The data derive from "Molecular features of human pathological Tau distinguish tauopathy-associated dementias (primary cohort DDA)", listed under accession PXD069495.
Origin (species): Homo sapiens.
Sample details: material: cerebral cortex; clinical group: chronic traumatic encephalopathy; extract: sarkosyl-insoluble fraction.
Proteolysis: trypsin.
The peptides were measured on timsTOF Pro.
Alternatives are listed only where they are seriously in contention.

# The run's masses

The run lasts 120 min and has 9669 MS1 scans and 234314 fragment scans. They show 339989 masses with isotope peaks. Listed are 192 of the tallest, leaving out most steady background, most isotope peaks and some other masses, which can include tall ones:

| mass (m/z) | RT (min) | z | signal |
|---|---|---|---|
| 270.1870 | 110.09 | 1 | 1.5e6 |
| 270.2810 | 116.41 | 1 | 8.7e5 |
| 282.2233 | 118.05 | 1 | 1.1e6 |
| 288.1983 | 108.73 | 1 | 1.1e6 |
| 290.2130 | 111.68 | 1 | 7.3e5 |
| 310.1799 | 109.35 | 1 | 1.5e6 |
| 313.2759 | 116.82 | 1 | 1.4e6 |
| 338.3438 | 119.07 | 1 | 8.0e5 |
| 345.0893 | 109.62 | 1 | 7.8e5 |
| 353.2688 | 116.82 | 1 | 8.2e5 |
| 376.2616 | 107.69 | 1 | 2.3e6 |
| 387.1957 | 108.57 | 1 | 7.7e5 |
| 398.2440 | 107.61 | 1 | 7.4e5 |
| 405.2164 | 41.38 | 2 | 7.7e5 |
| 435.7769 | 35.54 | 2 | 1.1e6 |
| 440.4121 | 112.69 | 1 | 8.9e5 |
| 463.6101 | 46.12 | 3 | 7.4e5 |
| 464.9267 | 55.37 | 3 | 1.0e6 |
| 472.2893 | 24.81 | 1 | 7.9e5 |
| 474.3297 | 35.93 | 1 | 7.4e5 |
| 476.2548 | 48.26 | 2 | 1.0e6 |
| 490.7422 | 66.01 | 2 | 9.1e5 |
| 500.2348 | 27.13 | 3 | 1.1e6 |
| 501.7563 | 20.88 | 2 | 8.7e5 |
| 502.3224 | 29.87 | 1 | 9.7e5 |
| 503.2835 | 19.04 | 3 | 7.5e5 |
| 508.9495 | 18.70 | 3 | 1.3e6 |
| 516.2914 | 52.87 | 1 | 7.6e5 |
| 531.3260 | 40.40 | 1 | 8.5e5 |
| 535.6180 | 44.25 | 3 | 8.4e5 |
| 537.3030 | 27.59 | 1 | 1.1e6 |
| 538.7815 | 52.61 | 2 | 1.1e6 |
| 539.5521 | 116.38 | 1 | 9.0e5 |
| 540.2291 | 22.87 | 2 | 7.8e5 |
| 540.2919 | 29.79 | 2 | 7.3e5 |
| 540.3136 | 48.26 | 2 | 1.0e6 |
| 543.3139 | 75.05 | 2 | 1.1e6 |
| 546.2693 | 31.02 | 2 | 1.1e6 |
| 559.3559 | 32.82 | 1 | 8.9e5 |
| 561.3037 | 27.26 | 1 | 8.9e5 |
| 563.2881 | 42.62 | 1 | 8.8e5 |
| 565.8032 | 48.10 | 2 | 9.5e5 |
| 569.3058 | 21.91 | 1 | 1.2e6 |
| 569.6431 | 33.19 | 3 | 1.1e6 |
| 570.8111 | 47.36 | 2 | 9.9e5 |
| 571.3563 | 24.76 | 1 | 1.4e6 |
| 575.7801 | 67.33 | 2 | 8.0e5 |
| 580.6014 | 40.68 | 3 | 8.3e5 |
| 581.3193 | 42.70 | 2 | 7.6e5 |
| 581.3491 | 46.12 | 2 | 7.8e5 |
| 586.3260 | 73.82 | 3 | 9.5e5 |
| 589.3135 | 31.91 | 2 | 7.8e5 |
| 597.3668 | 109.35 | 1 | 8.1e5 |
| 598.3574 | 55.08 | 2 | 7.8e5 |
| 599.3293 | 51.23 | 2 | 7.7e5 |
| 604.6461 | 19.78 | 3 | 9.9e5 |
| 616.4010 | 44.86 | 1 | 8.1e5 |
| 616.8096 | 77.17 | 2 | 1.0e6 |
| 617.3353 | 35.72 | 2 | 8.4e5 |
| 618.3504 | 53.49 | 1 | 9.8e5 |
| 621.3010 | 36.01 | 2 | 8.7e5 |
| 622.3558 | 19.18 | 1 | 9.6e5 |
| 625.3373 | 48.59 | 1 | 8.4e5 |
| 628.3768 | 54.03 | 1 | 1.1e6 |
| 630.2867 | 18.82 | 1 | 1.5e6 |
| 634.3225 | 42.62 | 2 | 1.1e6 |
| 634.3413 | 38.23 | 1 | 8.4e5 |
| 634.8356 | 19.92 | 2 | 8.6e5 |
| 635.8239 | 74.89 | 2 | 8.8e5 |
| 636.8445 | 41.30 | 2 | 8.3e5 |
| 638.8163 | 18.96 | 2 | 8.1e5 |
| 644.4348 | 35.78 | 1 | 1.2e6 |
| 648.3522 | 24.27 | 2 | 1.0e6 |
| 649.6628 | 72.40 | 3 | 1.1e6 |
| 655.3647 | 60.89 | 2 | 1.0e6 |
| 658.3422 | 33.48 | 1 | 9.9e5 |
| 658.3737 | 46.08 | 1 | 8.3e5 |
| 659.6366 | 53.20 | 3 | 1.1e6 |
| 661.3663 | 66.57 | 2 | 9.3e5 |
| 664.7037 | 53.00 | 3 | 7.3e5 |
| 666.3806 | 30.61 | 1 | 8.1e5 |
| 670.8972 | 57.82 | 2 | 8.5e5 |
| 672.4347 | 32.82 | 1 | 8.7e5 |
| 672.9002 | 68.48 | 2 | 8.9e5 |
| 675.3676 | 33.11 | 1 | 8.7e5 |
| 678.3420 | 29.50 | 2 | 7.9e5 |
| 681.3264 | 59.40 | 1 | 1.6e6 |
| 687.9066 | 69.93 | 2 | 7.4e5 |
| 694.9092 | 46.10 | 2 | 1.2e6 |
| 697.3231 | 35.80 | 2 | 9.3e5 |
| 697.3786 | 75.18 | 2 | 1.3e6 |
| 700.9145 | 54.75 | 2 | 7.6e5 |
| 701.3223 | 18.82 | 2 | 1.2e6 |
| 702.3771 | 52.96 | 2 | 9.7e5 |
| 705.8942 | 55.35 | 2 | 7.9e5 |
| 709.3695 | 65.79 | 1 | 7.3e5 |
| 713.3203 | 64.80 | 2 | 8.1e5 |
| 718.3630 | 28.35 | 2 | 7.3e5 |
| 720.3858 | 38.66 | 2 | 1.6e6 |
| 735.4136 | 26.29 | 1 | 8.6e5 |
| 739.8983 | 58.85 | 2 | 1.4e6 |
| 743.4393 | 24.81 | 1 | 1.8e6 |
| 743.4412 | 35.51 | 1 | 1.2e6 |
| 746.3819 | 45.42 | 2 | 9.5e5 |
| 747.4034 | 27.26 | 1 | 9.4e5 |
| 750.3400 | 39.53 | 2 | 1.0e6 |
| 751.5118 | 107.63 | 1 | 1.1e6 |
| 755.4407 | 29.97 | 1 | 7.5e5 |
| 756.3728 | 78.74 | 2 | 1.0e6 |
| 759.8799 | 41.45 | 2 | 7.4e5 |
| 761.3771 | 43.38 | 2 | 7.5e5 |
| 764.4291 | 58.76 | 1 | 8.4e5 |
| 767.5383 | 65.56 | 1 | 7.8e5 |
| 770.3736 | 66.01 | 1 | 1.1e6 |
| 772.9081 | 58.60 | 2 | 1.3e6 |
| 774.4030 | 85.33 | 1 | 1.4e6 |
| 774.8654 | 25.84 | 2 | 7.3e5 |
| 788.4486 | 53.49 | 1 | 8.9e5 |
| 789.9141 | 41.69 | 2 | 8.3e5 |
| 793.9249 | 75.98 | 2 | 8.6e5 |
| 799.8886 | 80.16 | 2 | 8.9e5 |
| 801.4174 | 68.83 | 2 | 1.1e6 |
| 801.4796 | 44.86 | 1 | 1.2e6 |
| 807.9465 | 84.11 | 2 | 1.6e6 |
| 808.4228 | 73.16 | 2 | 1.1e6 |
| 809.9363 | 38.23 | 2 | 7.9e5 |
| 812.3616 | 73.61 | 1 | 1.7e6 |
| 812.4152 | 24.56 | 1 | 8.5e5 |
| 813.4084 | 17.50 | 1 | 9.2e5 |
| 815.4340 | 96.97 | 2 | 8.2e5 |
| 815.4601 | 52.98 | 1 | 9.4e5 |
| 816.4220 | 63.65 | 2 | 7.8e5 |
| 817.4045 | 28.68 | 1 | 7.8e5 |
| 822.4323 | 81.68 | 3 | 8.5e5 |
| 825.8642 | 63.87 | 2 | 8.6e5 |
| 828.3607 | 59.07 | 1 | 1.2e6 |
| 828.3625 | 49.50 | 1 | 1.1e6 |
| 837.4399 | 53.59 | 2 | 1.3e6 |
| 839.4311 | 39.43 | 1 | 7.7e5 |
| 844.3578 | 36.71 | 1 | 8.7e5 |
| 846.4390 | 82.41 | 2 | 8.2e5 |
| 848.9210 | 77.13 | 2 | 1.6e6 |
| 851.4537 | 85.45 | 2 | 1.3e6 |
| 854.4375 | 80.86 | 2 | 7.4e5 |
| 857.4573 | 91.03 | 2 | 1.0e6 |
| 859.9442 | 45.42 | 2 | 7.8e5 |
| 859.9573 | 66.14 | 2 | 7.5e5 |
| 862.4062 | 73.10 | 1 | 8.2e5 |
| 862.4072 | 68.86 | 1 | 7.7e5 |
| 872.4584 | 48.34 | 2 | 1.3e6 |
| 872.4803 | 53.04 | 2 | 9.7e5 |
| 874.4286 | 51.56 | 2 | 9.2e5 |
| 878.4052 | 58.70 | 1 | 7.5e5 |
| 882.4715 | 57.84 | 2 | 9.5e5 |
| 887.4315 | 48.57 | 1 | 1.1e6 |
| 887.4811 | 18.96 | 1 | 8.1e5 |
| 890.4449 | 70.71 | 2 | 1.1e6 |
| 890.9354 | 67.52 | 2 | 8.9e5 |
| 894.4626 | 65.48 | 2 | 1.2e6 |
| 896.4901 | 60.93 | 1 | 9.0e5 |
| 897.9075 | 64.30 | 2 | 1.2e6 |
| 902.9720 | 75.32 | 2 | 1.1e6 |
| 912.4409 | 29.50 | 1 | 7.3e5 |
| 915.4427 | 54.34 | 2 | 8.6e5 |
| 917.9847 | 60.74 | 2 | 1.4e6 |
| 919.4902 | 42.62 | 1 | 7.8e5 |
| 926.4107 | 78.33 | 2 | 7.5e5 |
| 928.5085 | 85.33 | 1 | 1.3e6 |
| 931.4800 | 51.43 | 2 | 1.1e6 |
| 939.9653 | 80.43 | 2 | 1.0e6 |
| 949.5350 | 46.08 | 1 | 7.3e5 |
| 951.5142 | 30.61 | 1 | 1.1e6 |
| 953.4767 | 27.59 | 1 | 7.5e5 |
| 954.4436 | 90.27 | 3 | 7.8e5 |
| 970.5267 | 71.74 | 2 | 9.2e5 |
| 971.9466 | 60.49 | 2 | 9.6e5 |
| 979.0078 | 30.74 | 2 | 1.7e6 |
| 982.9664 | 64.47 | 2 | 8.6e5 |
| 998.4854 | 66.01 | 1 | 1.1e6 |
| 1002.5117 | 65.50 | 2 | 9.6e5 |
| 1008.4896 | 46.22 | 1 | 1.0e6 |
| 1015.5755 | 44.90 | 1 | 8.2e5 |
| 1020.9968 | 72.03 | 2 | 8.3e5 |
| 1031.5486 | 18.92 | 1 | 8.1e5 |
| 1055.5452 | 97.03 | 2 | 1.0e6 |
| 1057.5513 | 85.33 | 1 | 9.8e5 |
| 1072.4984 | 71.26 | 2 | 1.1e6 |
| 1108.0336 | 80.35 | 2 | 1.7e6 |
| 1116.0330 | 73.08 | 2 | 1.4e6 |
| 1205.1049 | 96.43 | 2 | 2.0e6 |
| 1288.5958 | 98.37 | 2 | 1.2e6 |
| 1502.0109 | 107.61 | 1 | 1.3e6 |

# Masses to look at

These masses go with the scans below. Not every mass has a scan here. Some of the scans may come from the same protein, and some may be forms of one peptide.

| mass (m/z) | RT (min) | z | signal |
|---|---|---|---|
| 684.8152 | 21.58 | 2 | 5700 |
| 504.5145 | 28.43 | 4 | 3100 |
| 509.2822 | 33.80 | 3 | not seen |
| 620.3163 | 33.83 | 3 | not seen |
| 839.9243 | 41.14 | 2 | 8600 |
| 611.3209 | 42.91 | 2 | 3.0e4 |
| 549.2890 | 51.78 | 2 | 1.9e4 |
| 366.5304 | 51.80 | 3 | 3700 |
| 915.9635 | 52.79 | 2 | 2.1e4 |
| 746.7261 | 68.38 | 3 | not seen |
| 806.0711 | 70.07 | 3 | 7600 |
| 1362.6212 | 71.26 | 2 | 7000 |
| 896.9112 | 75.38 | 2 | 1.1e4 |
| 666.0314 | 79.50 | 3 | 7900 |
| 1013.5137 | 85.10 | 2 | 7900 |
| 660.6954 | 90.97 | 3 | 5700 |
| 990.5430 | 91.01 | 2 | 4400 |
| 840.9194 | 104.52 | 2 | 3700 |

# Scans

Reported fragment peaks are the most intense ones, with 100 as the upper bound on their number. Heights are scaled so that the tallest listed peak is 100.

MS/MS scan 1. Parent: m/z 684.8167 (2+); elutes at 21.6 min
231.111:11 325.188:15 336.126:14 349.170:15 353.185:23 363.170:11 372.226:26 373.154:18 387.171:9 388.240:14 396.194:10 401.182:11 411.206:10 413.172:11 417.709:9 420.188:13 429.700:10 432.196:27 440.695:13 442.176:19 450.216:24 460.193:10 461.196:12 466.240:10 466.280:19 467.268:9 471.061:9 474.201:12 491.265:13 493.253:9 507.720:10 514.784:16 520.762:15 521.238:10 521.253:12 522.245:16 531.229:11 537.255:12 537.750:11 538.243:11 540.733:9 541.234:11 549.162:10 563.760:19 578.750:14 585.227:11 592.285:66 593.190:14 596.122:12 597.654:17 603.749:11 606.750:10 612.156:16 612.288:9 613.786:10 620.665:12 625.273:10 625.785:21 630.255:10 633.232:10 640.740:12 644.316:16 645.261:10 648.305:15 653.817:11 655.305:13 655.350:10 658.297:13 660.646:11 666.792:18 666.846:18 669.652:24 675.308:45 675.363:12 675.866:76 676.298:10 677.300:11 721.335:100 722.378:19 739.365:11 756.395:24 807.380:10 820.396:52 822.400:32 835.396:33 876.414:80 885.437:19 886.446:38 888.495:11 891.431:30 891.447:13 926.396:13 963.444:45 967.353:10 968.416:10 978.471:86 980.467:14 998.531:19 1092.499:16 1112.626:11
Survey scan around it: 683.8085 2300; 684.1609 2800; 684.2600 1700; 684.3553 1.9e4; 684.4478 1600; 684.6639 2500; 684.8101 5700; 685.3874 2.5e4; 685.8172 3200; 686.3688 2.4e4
What it could be:
1) AATM(+15.99)SAVEAATC(+71.04)R (prob. 0.99)
Protein: Pyrroline-5-carboxylate reductase 3 (PYCR3, Q53H96)
Ion assignments: {"y6": 721.335, "y9": 978.471, "y5": 592.285, "y7": 820.396, "y8": 891.431, "y3-H2O": 432.196, "y3": 450.216, "b4-H2O": 373.154, "b7": 648.305, "y2": 349.170, "TM(+15.99)S internal": 336.126, "y4": 521.253, "b6-H2O": 531.229, "precursor-NH3^2": 676.298, "b5-H2O": 460.193, "y11^2": 613.786}

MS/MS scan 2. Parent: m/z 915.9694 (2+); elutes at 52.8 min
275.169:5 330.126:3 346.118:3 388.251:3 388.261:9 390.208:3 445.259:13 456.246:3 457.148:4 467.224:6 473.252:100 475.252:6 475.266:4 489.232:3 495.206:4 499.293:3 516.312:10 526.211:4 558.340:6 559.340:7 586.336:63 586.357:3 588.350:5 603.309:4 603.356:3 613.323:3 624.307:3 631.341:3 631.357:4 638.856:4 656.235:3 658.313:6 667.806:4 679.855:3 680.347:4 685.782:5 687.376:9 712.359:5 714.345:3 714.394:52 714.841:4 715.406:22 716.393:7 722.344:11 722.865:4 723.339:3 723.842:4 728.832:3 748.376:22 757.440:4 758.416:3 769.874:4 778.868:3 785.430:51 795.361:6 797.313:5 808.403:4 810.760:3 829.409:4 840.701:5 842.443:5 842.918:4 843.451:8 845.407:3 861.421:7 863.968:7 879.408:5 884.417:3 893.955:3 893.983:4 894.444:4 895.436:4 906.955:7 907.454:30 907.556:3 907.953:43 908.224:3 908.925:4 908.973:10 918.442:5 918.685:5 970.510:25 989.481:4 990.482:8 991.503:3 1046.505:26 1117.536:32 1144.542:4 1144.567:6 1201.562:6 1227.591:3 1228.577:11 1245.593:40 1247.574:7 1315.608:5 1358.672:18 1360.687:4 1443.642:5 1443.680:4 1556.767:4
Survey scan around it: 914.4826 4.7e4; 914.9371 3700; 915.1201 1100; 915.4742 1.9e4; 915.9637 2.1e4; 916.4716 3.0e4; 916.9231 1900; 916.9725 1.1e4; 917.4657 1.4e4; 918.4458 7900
What it could be:
1) EIVLTQTGQC(+71.04)GNQIGAK (prob. 0.90)
Protein: Tubulin beta 8B (TUBB8B, A6NNZ2)
Ion assignments: {"b7": 785.430, "precursor-NH3^2 iso1": 907.953, "precursor-NH3^2": 907.454, "y10": 1046.505, "b9": 970.510, "y13-H2O": 1358.672, "y5": 516.312, "y7": 687.376, "y8": 861.421, "precursor-H2O^2": 906.955, "b10": 1144.567, "b12": 1315.608, "y16-H2O^2": 842.443, "y3": 275.169, "a7": 757.440, "b14": 1556.767, "y9": 989.481, "b13": 1443.680, "C(+71.04)GN internal": 346.118, "y4": 388.251, "y5-NH3": 499.293, "y6-NH3": 613.323}

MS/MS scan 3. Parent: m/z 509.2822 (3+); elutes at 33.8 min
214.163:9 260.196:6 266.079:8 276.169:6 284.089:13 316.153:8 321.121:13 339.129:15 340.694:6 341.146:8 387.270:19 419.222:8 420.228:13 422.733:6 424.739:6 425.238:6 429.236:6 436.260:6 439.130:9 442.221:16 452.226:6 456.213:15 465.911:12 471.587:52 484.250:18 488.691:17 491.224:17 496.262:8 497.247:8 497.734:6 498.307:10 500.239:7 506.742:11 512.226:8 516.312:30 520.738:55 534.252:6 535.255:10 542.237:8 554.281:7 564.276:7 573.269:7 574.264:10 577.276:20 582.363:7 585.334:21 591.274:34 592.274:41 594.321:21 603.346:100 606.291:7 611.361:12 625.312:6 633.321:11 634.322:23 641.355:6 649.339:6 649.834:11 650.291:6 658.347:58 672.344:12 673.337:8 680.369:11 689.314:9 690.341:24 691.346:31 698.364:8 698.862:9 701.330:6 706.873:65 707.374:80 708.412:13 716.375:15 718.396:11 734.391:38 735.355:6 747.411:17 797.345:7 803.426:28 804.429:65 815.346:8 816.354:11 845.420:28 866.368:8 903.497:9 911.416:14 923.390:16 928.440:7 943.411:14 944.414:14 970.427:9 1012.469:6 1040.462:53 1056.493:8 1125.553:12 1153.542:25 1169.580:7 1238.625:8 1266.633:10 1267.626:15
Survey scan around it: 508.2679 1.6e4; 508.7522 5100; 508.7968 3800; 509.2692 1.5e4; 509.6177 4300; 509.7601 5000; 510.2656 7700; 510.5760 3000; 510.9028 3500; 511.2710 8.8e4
What it could be:
1) IPQDRPTSEELLK (prob. 0.98)
Protein: Serine/threonine-protein kinase TAO1 (TAOK1, Q7L7X3)
Ion assignments: {"b6": 707.374, "y12^2": 706.873, "y11^2": 658.347, "y12^3": 471.587, "b10": 1153.542, "y10^2": 594.321, "b10^2": 577.276, "a10": 1125.553, "y6": 718.396, "y11-NH3^2": 649.834, "b11": 1266.633, "y12-NH3^2 iso1": 698.862, "y12-NH3^2": 698.364, "b11-NH3^2": 625.312, "y2": 260.196, "y11-H2O^2": 649.339}

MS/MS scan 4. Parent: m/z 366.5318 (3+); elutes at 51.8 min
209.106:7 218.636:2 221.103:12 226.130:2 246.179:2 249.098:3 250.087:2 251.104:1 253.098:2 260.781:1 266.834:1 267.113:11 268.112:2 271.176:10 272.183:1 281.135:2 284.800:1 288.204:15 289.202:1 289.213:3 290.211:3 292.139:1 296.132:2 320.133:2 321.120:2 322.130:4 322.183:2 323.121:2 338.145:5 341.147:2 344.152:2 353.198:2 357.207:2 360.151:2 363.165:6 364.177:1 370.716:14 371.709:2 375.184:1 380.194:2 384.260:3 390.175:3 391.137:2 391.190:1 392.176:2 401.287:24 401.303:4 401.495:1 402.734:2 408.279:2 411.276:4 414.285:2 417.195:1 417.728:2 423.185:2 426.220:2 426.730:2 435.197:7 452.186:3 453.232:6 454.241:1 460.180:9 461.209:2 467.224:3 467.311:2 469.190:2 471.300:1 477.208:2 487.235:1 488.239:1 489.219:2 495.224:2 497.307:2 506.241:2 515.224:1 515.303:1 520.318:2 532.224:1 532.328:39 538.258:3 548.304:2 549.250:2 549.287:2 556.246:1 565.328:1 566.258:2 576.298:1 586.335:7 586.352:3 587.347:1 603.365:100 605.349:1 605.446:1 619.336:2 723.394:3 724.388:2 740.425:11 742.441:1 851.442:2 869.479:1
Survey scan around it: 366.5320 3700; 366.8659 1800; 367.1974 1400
What it could be:
1) DLEHAMLLR (prob. 0.99)
Protein: Serine/threonine-protein kinase TAO1 (TAOK1, Q7L7X3)
Ion assignments: {"y5": 603.365, "y4": 532.328, "y3": 401.287, "y2": 288.204, "y6^2": 370.716, "y6": 740.425, "y2-NH3": 271.176, "HA internal": 209.106, "y5-NH3": 586.335, "b8-H2O^2": 453.232, "EHA internal": 338.145, "y6-NH3": 723.394, "y3-NH3": 384.260, "a4": 467.224, "b5": 566.258, "EHAM internal": 469.190, "b4-H2O": 477.208, "LEH internal": 380.194, "b4": 495.224, "EHA-H2O internal": 320.133, "y7-NH3^2": 426.730, "y4-NH3": 515.303, "y7": 869.479}

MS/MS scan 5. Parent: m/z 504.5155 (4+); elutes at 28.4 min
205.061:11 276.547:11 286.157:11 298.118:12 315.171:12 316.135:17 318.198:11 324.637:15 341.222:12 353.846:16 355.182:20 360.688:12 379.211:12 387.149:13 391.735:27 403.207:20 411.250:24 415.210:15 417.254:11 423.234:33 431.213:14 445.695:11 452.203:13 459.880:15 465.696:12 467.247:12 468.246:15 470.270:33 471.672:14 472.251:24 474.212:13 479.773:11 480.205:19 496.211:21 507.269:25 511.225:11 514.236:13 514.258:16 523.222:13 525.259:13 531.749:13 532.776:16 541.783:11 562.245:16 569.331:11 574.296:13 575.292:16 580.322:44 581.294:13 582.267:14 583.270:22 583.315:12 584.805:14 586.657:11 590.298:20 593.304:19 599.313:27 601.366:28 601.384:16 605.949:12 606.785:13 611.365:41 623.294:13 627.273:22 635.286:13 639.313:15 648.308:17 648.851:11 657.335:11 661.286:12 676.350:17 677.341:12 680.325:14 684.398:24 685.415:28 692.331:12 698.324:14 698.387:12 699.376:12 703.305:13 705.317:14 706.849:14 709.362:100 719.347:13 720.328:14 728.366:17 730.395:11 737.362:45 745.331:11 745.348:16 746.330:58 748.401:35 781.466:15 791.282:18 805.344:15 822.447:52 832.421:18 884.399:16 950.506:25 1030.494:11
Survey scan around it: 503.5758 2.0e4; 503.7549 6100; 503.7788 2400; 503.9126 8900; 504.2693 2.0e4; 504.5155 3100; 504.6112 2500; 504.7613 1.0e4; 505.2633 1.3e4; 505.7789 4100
What it could be:
1) LQHQTELTNQLEYNKR (prob. 0.99)
Protein: Serine/threonine-protein kinase TAO1 (TAOK1, Q7L7X3)
Ion assignments: {"y5": 709.362, "y6": 822.447, "b6": 737.362, "y4": 580.322, "y7": 950.506, "b4": 507.269, "y6-NH3^2": 403.207, "b5-H2O": 590.298, "y5^2": 355.182, "b7-H2O": 832.421, "y8^2": 532.776, "b6-NH3": 720.328, "y9-H2O^2": 574.296, "b6-H2O": 719.347, "b8-H2O^2": 467.247, "y5-NH3": 692.331, "b3": 379.211, "y3": 417.254}

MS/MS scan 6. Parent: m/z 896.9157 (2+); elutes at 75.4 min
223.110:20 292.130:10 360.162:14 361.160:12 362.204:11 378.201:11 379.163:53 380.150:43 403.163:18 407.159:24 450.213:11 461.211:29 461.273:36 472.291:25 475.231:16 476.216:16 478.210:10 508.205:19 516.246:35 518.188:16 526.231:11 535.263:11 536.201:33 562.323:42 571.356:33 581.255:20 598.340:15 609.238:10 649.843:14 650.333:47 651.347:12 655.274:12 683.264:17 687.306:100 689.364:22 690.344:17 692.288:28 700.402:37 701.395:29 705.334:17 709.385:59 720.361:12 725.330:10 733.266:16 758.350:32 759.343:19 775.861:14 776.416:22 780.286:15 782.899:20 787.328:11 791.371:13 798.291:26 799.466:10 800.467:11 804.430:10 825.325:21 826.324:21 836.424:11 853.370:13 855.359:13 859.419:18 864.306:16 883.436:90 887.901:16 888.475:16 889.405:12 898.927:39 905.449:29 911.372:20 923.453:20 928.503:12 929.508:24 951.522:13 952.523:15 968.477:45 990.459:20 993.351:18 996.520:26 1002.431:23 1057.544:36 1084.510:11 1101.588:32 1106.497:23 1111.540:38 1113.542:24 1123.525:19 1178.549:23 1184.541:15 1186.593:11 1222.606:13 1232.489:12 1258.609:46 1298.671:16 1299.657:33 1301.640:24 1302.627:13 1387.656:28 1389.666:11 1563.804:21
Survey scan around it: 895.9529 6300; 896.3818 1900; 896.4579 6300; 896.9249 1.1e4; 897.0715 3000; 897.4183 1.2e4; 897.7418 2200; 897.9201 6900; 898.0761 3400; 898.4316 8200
What it could be:
1) FGSWMTDPLAPEGDNR (prob. 0.85)
2) something unlisted (prob. 0.15)
Protein: Noelin (OLFM1, Q99784)
Ion assignments: {"y6": 687.306, "y9": 968.477, "y7": 758.350, "y4": 461.211, "b6-H2O": 692.288, "b10": 1106.497, "b7 iso1": 826.324, "b7": 825.325, "precursor-H2O^2": 887.901, "y11": 1184.541, "a4": 450.213, "b3": 292.130, "b4": 478.210}
Likely co-fragmented peptide: DAGYEFDIC(+71.04)FTSVQK, 2+, precursor 897.42. Ions: b4 407.159, y4 461.273, b5 536.201, y5 562.323, b6 683.264, y6 709.385, b7 798.291, y7 883.436, y8 996.520, y9 1111.540, b10 1232.489, y10 1258.609, y11 1387.656

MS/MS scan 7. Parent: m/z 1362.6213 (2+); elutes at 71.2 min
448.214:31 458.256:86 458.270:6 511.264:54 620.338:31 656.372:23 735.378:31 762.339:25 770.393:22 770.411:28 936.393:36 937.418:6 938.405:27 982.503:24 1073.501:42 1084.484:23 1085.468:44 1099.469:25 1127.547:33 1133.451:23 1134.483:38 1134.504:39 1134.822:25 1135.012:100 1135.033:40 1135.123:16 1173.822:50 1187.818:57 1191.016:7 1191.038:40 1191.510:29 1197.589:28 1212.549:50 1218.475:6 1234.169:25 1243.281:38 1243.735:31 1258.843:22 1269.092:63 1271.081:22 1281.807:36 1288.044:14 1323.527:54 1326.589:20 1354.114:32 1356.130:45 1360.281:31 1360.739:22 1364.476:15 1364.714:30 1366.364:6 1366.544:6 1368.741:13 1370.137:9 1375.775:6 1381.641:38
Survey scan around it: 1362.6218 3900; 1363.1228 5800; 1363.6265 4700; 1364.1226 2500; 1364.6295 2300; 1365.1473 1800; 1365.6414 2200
What it could be:
1) STGVLPTNPEESWQVYSSAQDSEGR (prob. 0.90)
Protein: Noelin (OLFM1, Q99784)
Ion assignments: {"b5": 458.256, "y19^2": 1085.468, "b13-NH3": 1381.641, "y9": 936.393, "precursor-NH3^2": 1354.114, "y4": 448.214, "b8": 770.411, "y7": 762.339, "y10": 1099.469, "b7": 656.372, "y12": 1326.589}

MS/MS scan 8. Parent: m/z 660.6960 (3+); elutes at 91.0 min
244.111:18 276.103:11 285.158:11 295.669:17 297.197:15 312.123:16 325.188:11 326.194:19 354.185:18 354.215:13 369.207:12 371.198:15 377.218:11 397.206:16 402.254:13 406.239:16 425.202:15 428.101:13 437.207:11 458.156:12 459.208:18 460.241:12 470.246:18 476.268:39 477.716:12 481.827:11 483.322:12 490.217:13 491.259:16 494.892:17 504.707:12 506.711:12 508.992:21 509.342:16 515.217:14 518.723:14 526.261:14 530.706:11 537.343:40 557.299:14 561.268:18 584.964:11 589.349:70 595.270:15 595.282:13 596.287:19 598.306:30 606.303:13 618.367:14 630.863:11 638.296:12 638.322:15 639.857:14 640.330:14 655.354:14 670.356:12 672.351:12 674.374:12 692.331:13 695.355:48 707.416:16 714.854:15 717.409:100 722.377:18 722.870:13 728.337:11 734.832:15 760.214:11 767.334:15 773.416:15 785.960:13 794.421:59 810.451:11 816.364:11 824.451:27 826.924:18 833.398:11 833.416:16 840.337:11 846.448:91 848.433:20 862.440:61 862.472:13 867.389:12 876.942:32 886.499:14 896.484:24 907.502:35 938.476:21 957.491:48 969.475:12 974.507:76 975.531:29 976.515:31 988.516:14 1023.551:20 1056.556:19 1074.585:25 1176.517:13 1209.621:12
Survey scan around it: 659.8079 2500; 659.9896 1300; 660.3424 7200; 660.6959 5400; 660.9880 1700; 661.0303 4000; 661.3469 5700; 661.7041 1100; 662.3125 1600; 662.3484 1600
What it could be:
1) VLPNLPC(+71.04)VVQEGAIVMAR (prob. 0.90)
Protein: Pyrroline-5-carboxylate reductase 3 (PYCR3, Q53H96)
Ion assignments: {"y7": 717.409, "y8": 846.448, "y9": 974.507, "y5": 589.349, "y9-NH3": 957.491, "PNLPC(+71.04)V internal": 695.355, "b5": 537.343, "y4": 476.268, "b8": 907.502, "PC(+71.04)VVQ internal": 598.306, "PNLPC(+71.04) internal": 596.287, "y10-NH3": 1056.556, "y13^2": 722.377, "y15-H2O^2": 826.924, "PC(+71.04)VV internal": 470.246, "b4-H2O": 406.239, "a5": 509.342, "LPN internal": 325.188}

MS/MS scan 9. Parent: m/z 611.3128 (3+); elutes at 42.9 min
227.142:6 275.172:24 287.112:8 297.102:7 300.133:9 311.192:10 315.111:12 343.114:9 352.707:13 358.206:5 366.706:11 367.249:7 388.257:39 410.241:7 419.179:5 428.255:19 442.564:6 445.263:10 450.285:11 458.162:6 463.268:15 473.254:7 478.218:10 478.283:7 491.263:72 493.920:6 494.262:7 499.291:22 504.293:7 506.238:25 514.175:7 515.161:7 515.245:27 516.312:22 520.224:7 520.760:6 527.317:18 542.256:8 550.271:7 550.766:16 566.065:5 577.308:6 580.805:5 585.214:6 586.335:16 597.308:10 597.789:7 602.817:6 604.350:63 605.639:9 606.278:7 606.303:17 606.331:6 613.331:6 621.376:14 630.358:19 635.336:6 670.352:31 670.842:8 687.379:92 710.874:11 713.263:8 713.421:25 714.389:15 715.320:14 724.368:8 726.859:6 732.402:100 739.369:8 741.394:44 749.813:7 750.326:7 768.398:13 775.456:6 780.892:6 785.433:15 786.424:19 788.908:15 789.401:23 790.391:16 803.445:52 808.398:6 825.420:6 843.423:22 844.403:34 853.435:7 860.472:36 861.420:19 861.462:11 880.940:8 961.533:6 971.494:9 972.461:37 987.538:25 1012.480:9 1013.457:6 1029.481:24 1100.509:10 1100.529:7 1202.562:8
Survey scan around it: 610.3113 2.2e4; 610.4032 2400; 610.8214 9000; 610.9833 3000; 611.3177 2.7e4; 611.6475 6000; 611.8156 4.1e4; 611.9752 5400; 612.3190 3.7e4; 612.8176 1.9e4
Against scan 2, this peptide measures about 0.99 Da heavier. Recurring here: scan 2's y3, y4, y5, y7 and y8. Moved by the same mass: scan 2's b7 to 786.424, b9 to 971.494.
What it could be:
1) EIVLTQ(+0.98)TGQC(+71.04)GNQIGAK (prob. 0.65)
2) EIVLTQTGQ(+0.98)C(+71.04)GNQIGAK (prob. 0.10)
3) EIVLTQTGQC(+71.04)GNQIGAK at M+1 (prob. 0.05)
4) something unlisted (prob. 0.20)
Protein: Tubulin beta 8B (TUBB8B, A6NNZ2)
Ion assignments for the first candidate: {"y7": 687.379, "y4": 388.257, "y9-NH3": 972.461, "y8-NH3": 844.403, "y7-NH3": 670.352, "y10-NH3^2": 515.245, "y10-NH3": 1029.481, "y3": 275.172, "y16-NH3^2": 843.423, "y5": 516.312, "y5-NH3": 499.291, "y6": 630.358, "b7": 786.424, "y8": 861.420, "b9": 971.494, "precursor-NH3^3": 605.639, "b11": 1202.562, "b8-H2O": 825.420, "y6-NH3": 613.331}

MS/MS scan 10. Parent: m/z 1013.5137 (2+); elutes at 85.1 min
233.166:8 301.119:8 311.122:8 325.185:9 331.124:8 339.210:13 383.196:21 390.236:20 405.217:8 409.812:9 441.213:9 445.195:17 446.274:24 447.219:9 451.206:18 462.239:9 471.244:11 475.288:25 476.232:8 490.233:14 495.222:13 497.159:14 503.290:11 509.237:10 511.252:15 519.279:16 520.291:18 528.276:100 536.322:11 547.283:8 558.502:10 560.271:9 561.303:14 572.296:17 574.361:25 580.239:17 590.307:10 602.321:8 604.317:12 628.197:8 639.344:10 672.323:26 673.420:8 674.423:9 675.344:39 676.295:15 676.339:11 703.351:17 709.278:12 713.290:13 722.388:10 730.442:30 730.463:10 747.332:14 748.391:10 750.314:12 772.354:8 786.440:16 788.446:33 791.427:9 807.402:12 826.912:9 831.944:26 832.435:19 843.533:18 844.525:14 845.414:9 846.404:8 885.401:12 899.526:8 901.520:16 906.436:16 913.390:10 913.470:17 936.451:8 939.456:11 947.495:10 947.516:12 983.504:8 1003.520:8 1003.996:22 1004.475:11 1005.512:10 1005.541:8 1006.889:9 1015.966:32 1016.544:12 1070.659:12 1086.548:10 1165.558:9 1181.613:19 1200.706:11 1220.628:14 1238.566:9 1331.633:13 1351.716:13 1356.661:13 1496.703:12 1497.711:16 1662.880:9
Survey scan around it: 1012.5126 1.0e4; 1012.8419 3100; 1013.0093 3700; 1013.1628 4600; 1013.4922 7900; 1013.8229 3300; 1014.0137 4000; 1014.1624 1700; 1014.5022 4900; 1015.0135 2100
What it could be:
1) IC(+71.04)YEEDENILGVVGGTLK at M+3 (prob. 0.90)
Protein: Guanylate cyclase soluble subunit alpha-1 (GUCY1A1, Q02108)
Ion assignments: {"y8": 730.442, "y6": 574.361, "y5": 475.288, "b3": 451.206, "y9": 843.533, "b4": 580.239, "b5": 709.278, "y11": 1070.659, "y14^2": 722.388, "y7 iso1": 674.423, "y7": 673.420}

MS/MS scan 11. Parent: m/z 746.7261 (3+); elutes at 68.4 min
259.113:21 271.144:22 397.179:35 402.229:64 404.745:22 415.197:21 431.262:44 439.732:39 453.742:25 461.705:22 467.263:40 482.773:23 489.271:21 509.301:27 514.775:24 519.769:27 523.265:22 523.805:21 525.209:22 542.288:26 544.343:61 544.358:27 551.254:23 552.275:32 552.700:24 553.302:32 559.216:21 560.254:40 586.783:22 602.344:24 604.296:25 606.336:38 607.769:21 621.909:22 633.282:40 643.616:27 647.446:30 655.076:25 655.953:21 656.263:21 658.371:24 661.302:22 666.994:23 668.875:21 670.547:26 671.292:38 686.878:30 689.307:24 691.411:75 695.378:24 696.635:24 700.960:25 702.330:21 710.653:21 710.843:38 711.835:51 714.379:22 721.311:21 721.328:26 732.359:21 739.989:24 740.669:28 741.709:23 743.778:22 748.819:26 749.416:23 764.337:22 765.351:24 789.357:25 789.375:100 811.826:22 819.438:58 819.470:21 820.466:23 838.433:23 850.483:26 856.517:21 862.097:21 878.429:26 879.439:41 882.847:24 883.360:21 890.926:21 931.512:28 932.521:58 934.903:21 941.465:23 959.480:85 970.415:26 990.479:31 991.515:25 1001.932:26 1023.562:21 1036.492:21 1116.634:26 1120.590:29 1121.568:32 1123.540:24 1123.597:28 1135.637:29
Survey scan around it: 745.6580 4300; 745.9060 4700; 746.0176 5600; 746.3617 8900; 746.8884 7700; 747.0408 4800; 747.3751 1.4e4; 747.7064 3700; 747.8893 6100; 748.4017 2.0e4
What it could be:
1) LIHEPSAALLAYGIGQDSPTGK (prob. 0.90)
Protein: Heat shock 70 kDa protein 14 (HSPA14, Q0VDF9)
Ion assignments: {"y8": 789.375, "y10": 959.480, "y4": 402.229, "b8": 819.438, "b9": 932.521, "b11": 1116.634, "y6": 604.296, "y10-H2O": 941.465, "b13^2": 668.875, "y5": 489.271, "y7": 732.359}

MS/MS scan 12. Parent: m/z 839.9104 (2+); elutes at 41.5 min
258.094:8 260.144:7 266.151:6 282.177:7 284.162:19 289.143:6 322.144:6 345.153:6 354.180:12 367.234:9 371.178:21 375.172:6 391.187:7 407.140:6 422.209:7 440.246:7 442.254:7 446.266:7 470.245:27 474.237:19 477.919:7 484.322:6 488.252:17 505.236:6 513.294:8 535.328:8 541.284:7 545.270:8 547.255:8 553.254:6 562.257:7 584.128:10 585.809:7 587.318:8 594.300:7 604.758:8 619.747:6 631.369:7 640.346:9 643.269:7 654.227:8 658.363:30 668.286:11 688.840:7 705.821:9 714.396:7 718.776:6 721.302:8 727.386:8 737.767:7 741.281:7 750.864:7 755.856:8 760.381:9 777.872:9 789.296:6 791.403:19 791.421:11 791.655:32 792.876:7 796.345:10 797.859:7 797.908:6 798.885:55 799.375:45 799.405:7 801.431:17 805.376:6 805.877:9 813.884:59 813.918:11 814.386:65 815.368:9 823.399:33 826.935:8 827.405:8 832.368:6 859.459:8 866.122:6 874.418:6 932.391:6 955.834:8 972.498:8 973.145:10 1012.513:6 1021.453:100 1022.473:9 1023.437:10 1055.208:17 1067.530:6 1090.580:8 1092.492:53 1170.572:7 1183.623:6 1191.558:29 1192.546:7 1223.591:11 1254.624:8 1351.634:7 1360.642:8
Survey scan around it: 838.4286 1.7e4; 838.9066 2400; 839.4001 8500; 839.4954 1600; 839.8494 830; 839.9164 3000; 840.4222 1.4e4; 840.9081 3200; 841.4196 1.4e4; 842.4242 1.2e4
What it could be:
1) IC(+71.04)TVVAPQQTMC(+71.04)SR (prob. 0.90)
Protein: Noelin (OLFM1, Q99784)
Ion assignments: {"y8": 1021.453, "y9": 1092.492, "b6": 658.363, "y10": 1191.558, "b4-H2O": 470.245, "b3-H2O": 371.178, "C(+71.04)TVV internal": 474.237, "b4": 488.252, "PQQ internal": 354.180, "y5": 668.286, "y6": 796.345, "b6-H2O": 640.346, "VVAP internal": 367.234, "b5": 587.318, "a2": 260.144, "TMC(+71.04) internal": 407.140, "C(+71.04)TV internal": 375.172}

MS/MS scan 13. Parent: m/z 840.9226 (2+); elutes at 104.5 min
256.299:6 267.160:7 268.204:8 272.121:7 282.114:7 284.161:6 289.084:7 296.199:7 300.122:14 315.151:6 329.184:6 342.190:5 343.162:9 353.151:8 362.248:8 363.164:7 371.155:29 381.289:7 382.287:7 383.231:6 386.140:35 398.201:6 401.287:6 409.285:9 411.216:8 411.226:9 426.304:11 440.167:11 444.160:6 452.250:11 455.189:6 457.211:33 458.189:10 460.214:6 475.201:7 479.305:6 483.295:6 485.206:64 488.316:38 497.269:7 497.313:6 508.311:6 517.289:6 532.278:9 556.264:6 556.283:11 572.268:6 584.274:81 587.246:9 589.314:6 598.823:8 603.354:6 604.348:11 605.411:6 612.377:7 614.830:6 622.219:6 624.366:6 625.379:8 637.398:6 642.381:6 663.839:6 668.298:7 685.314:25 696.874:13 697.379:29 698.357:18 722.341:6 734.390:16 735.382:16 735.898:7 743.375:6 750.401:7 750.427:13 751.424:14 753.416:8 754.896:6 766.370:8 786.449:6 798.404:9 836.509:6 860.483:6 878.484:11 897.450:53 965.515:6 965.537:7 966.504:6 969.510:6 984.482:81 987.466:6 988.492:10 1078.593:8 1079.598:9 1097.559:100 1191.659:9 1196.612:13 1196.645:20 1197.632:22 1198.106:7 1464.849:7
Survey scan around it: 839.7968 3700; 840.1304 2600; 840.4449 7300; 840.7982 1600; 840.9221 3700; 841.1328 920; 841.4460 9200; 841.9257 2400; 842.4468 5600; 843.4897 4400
What it could be:
1) (+42.01)-MDPVVLSYMDSLLR (prob. 0.99)
Protein: Sentrin-specific protease 8 (SENP8, Q96LD8)
Ion assignments: {"y9": 1097.559, "y8": 984.482, "b5": 584.274, "b4": 485.206, "y7": 897.450, "y4": 488.316, "b3": 386.140, "a4": 457.211, "y10": 1196.645, "y6": 734.390, "y12^2": 696.874, "a5": 556.283, "DPVV internal": 411.226, "y10^2": 598.823, "b7-H2O": 766.370, "PVV internal": 296.199, "b2": 289.084, "y3": 401.287, "y5": 603.354}

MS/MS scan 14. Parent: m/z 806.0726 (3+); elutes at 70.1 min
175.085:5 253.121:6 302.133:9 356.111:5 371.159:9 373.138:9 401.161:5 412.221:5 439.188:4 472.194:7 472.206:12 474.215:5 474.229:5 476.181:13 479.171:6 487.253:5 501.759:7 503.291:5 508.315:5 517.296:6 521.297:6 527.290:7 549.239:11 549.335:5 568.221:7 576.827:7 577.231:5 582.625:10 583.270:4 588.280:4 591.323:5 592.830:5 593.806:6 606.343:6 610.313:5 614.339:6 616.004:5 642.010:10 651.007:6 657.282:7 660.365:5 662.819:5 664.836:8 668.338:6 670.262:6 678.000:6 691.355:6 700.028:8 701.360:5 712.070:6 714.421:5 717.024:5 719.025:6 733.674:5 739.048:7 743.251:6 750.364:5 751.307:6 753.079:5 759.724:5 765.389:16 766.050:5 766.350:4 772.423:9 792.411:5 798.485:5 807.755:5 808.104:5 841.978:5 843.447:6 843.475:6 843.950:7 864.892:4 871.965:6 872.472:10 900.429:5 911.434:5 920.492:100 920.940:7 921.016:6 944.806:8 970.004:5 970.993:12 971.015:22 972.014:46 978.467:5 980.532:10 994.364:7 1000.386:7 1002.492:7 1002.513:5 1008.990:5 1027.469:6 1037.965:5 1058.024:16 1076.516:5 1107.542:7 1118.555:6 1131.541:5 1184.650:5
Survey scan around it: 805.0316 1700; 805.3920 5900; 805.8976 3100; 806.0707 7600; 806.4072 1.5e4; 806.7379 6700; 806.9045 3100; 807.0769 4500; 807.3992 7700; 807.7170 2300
What it could be:
1) SDVC(+71.04)TPGGTTIYGLHALEQGGLR (prob. 0.90)
Protein: Pyrroline-5-carboxylate reductase 3 (PYCR3, Q53H96)
Ion assignments: {"y18^2": 920.492, "y19^2": 971.015, "y20^2": 1058.024, "b4": 476.181, "a5": 549.239, "y9": 980.532, "y17^2 iso1": 872.472, "b3": 302.133, "y7": 772.423, "y16^2 iso1": 843.950, "b20-H2O^2": 1027.469, "y16^2": 843.447, "y8": 843.475, "y17^2": 871.965, "b5": 577.231}

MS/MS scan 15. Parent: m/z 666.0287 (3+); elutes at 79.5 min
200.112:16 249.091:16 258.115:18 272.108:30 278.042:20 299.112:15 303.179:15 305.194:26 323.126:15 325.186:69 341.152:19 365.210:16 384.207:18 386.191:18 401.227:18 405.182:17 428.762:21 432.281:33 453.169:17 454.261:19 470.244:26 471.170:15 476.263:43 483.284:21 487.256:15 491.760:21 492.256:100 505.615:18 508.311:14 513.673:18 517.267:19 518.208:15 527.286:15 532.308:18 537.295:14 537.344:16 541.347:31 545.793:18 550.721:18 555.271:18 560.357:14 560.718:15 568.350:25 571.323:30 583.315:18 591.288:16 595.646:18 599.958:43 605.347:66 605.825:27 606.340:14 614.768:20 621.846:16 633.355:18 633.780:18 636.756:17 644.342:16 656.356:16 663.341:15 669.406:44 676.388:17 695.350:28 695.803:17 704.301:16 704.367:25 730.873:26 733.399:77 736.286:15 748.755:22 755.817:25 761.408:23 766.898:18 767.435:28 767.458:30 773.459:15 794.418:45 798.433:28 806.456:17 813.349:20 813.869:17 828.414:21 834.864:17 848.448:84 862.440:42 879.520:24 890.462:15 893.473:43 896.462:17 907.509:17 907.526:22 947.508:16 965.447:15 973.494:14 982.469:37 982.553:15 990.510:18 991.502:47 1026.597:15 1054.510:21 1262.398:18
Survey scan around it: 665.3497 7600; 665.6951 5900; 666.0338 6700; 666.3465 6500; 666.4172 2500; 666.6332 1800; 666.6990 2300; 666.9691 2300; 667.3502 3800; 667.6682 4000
Relative to scan 8, the neutral mass is about 16.00 Da heavier. The peaks in common include that scan's b5 and b8. Shifted by that mass: scan 8's y4 to 492.256, y5 to 605.347, y7 to 733.399, y8 to 862.440, y9 to 990.510.
What it could be:
1) VLPNLPC(+71.04)VVQEGAIVM(+15.99)AR (prob. 0.90)
Protein: Pyrroline-5-carboxylate reductase 3 (PYCR3, Q53H96)
Ion assignments: {"y4": 492.256, "y7": 733.399, "y5": 605.347, "y7-CH4SO": 669.406, "y8": 862.440, "y5-CH4SO": 541.347, "a8": 879.520, "y9": 990.510, "b8": 907.509, "y6": 676.388, "b5": 537.344, "y5^2": 303.179, "y9-NH3": 973.494}

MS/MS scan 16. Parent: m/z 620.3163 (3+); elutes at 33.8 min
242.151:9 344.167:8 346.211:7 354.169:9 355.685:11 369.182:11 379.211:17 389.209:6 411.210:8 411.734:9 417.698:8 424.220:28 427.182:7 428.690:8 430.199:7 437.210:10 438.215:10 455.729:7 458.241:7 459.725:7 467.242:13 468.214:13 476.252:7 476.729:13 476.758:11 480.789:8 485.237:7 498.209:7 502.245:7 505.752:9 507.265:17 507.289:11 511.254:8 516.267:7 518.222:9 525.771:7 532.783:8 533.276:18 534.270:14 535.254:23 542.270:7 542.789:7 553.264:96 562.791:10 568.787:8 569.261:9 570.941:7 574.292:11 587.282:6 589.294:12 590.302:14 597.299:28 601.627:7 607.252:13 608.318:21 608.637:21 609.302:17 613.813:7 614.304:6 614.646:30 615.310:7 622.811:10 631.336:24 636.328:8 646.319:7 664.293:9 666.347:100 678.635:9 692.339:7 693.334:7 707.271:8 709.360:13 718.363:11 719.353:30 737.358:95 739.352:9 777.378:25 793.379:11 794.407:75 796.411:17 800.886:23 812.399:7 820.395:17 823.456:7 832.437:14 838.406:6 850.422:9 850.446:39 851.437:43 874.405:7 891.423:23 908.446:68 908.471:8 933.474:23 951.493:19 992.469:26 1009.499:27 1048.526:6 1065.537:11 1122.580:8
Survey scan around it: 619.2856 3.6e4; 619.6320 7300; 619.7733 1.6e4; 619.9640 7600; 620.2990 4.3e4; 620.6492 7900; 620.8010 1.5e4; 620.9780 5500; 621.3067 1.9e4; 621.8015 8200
Relative to scan 5, the neutral mass is about 156.11 Da lighter. Recurring here: scan 5's b3, b4 and b6. Moved by the same mass: scan 5's y4 to 424.220 (y3 here), y5 to 553.264 (y4 here), y6 to 666.347 (y5 here), y7 to 794.407 (y6 here).
What it could be:
1) LQHQTELTNQLEYNK (prob. 0.99)
Protein: Serine/threonine-protein kinase TAO1 (TAOK1, Q7L7X3)
Ion assignments: {"y5": 666.347, "y4": 553.264, "b6": 737.358, "y6": 794.407, "y7": 908.446, "b7": 850.446, "precursor-NH3^3": 614.646, "b6-H2O": 719.353, "y3": 424.220, "b10^2": 597.299, "y8": 1009.499, "y8-NH3": 992.469, "y6-NH3": 777.378, "b8-H2O": 933.474, "y13-NH3^2": 800.886, "y4-H2O": 535.254, "y7-NH3": 891.423, "b5": 608.318, "b8": 951.493, "b9^2": 533.276, "b4": 507.265, "b3": 379.211, "b5-H2O": 590.302, "b7-H2O": 832.437, "b8-H2O^2": 467.242, "b12-H2O^2": 709.360, "b12^2": 718.363, "b9": 1065.537, "b6^2": 369.182, "b2": 242.151, "y9": 1122.580, "b8^2": 476.252, "NQLE internal": 485.237, "precursor-H2O^3": 614.304}

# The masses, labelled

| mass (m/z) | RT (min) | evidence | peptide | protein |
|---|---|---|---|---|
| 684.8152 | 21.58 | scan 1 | AATM(+15.99)SAVEAATC(+71.04)R | PYCR3 |
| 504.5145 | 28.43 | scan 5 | LQHQTELTNQLEYNKR | TAOK1 |
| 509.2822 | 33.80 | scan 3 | IPQDRPTSEELLK | TAOK1 |
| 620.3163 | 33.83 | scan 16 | LQHQTELTNQLEYNK | TAOK1 |
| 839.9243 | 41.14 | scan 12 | IC(+71.04)TVVAPQQTMC(+71.04)SR | OLFM1 |
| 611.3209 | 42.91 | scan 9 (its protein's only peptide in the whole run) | EIVLTQ(+0.98)TGQC(+71.04)GNQIGAK (modification uncertain) | TUBB8B (rests on one peptide) |
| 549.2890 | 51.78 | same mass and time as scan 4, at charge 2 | DLEHAMLLR | TAOK1 |
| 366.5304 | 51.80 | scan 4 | DLEHAMLLR | TAOK1 |
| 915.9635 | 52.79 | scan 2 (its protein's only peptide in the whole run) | EIVLTQTGQC(+71.04)GNQIGAK | TUBB8B (rests on one peptide) |
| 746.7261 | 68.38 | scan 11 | LIHEPSAALLAYGIGQDSPTGK | HSPA14 |
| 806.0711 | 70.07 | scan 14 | SDVC(+71.04)TPGGTTIYGLHALEQGGLR | PYCR3 |
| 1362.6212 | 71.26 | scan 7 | STGVLPTNPEESWQVYSSAQDSEGR | OLFM1 |
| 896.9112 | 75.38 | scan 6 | FGSWMTDPLAPEGDNR | OLFM1 |
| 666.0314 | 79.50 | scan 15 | VLPNLPC(+71.04)VVQEGAIVM(+15.99)AR | PYCR3 |
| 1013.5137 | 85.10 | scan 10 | IC(+71.04)YEEDENILGVVGGTLK at M+3 | GUCY1A1 |
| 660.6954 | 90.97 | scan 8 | VLPNLPC(+71.04)VVQEGAIVMAR | PYCR3 |
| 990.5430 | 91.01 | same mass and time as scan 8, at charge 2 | VLPNLPC(+71.04)VVQEGAIVMAR | PYCR3 |
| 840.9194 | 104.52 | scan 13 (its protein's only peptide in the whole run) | (+42.01)-MDPVVLSYMDSLLR | SENP8 (rests on one peptide) |

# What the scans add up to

- Scans 1, 8, 14 and 15: 3 peptides of Pyrroline-5-carboxylate reductase 3 (PYCR3, Q53H96). These scans cover residues 123-140 and 232-267 of its 274 residues.
- Scans 3, 4, 5 and 16: 4 peptides of Serine/threonine-protein kinase TAO1 (TAOK1, Q7L7X3). These scans cover residues 265-277, 646-654 and 680-695 of its 1001 residues.
- Scans 6, 7 and 12: 3 peptides of Noelin (OLFM1, Q99784). These scans cover residues 48-72, 74-87 and 246-261 of its 485 residues.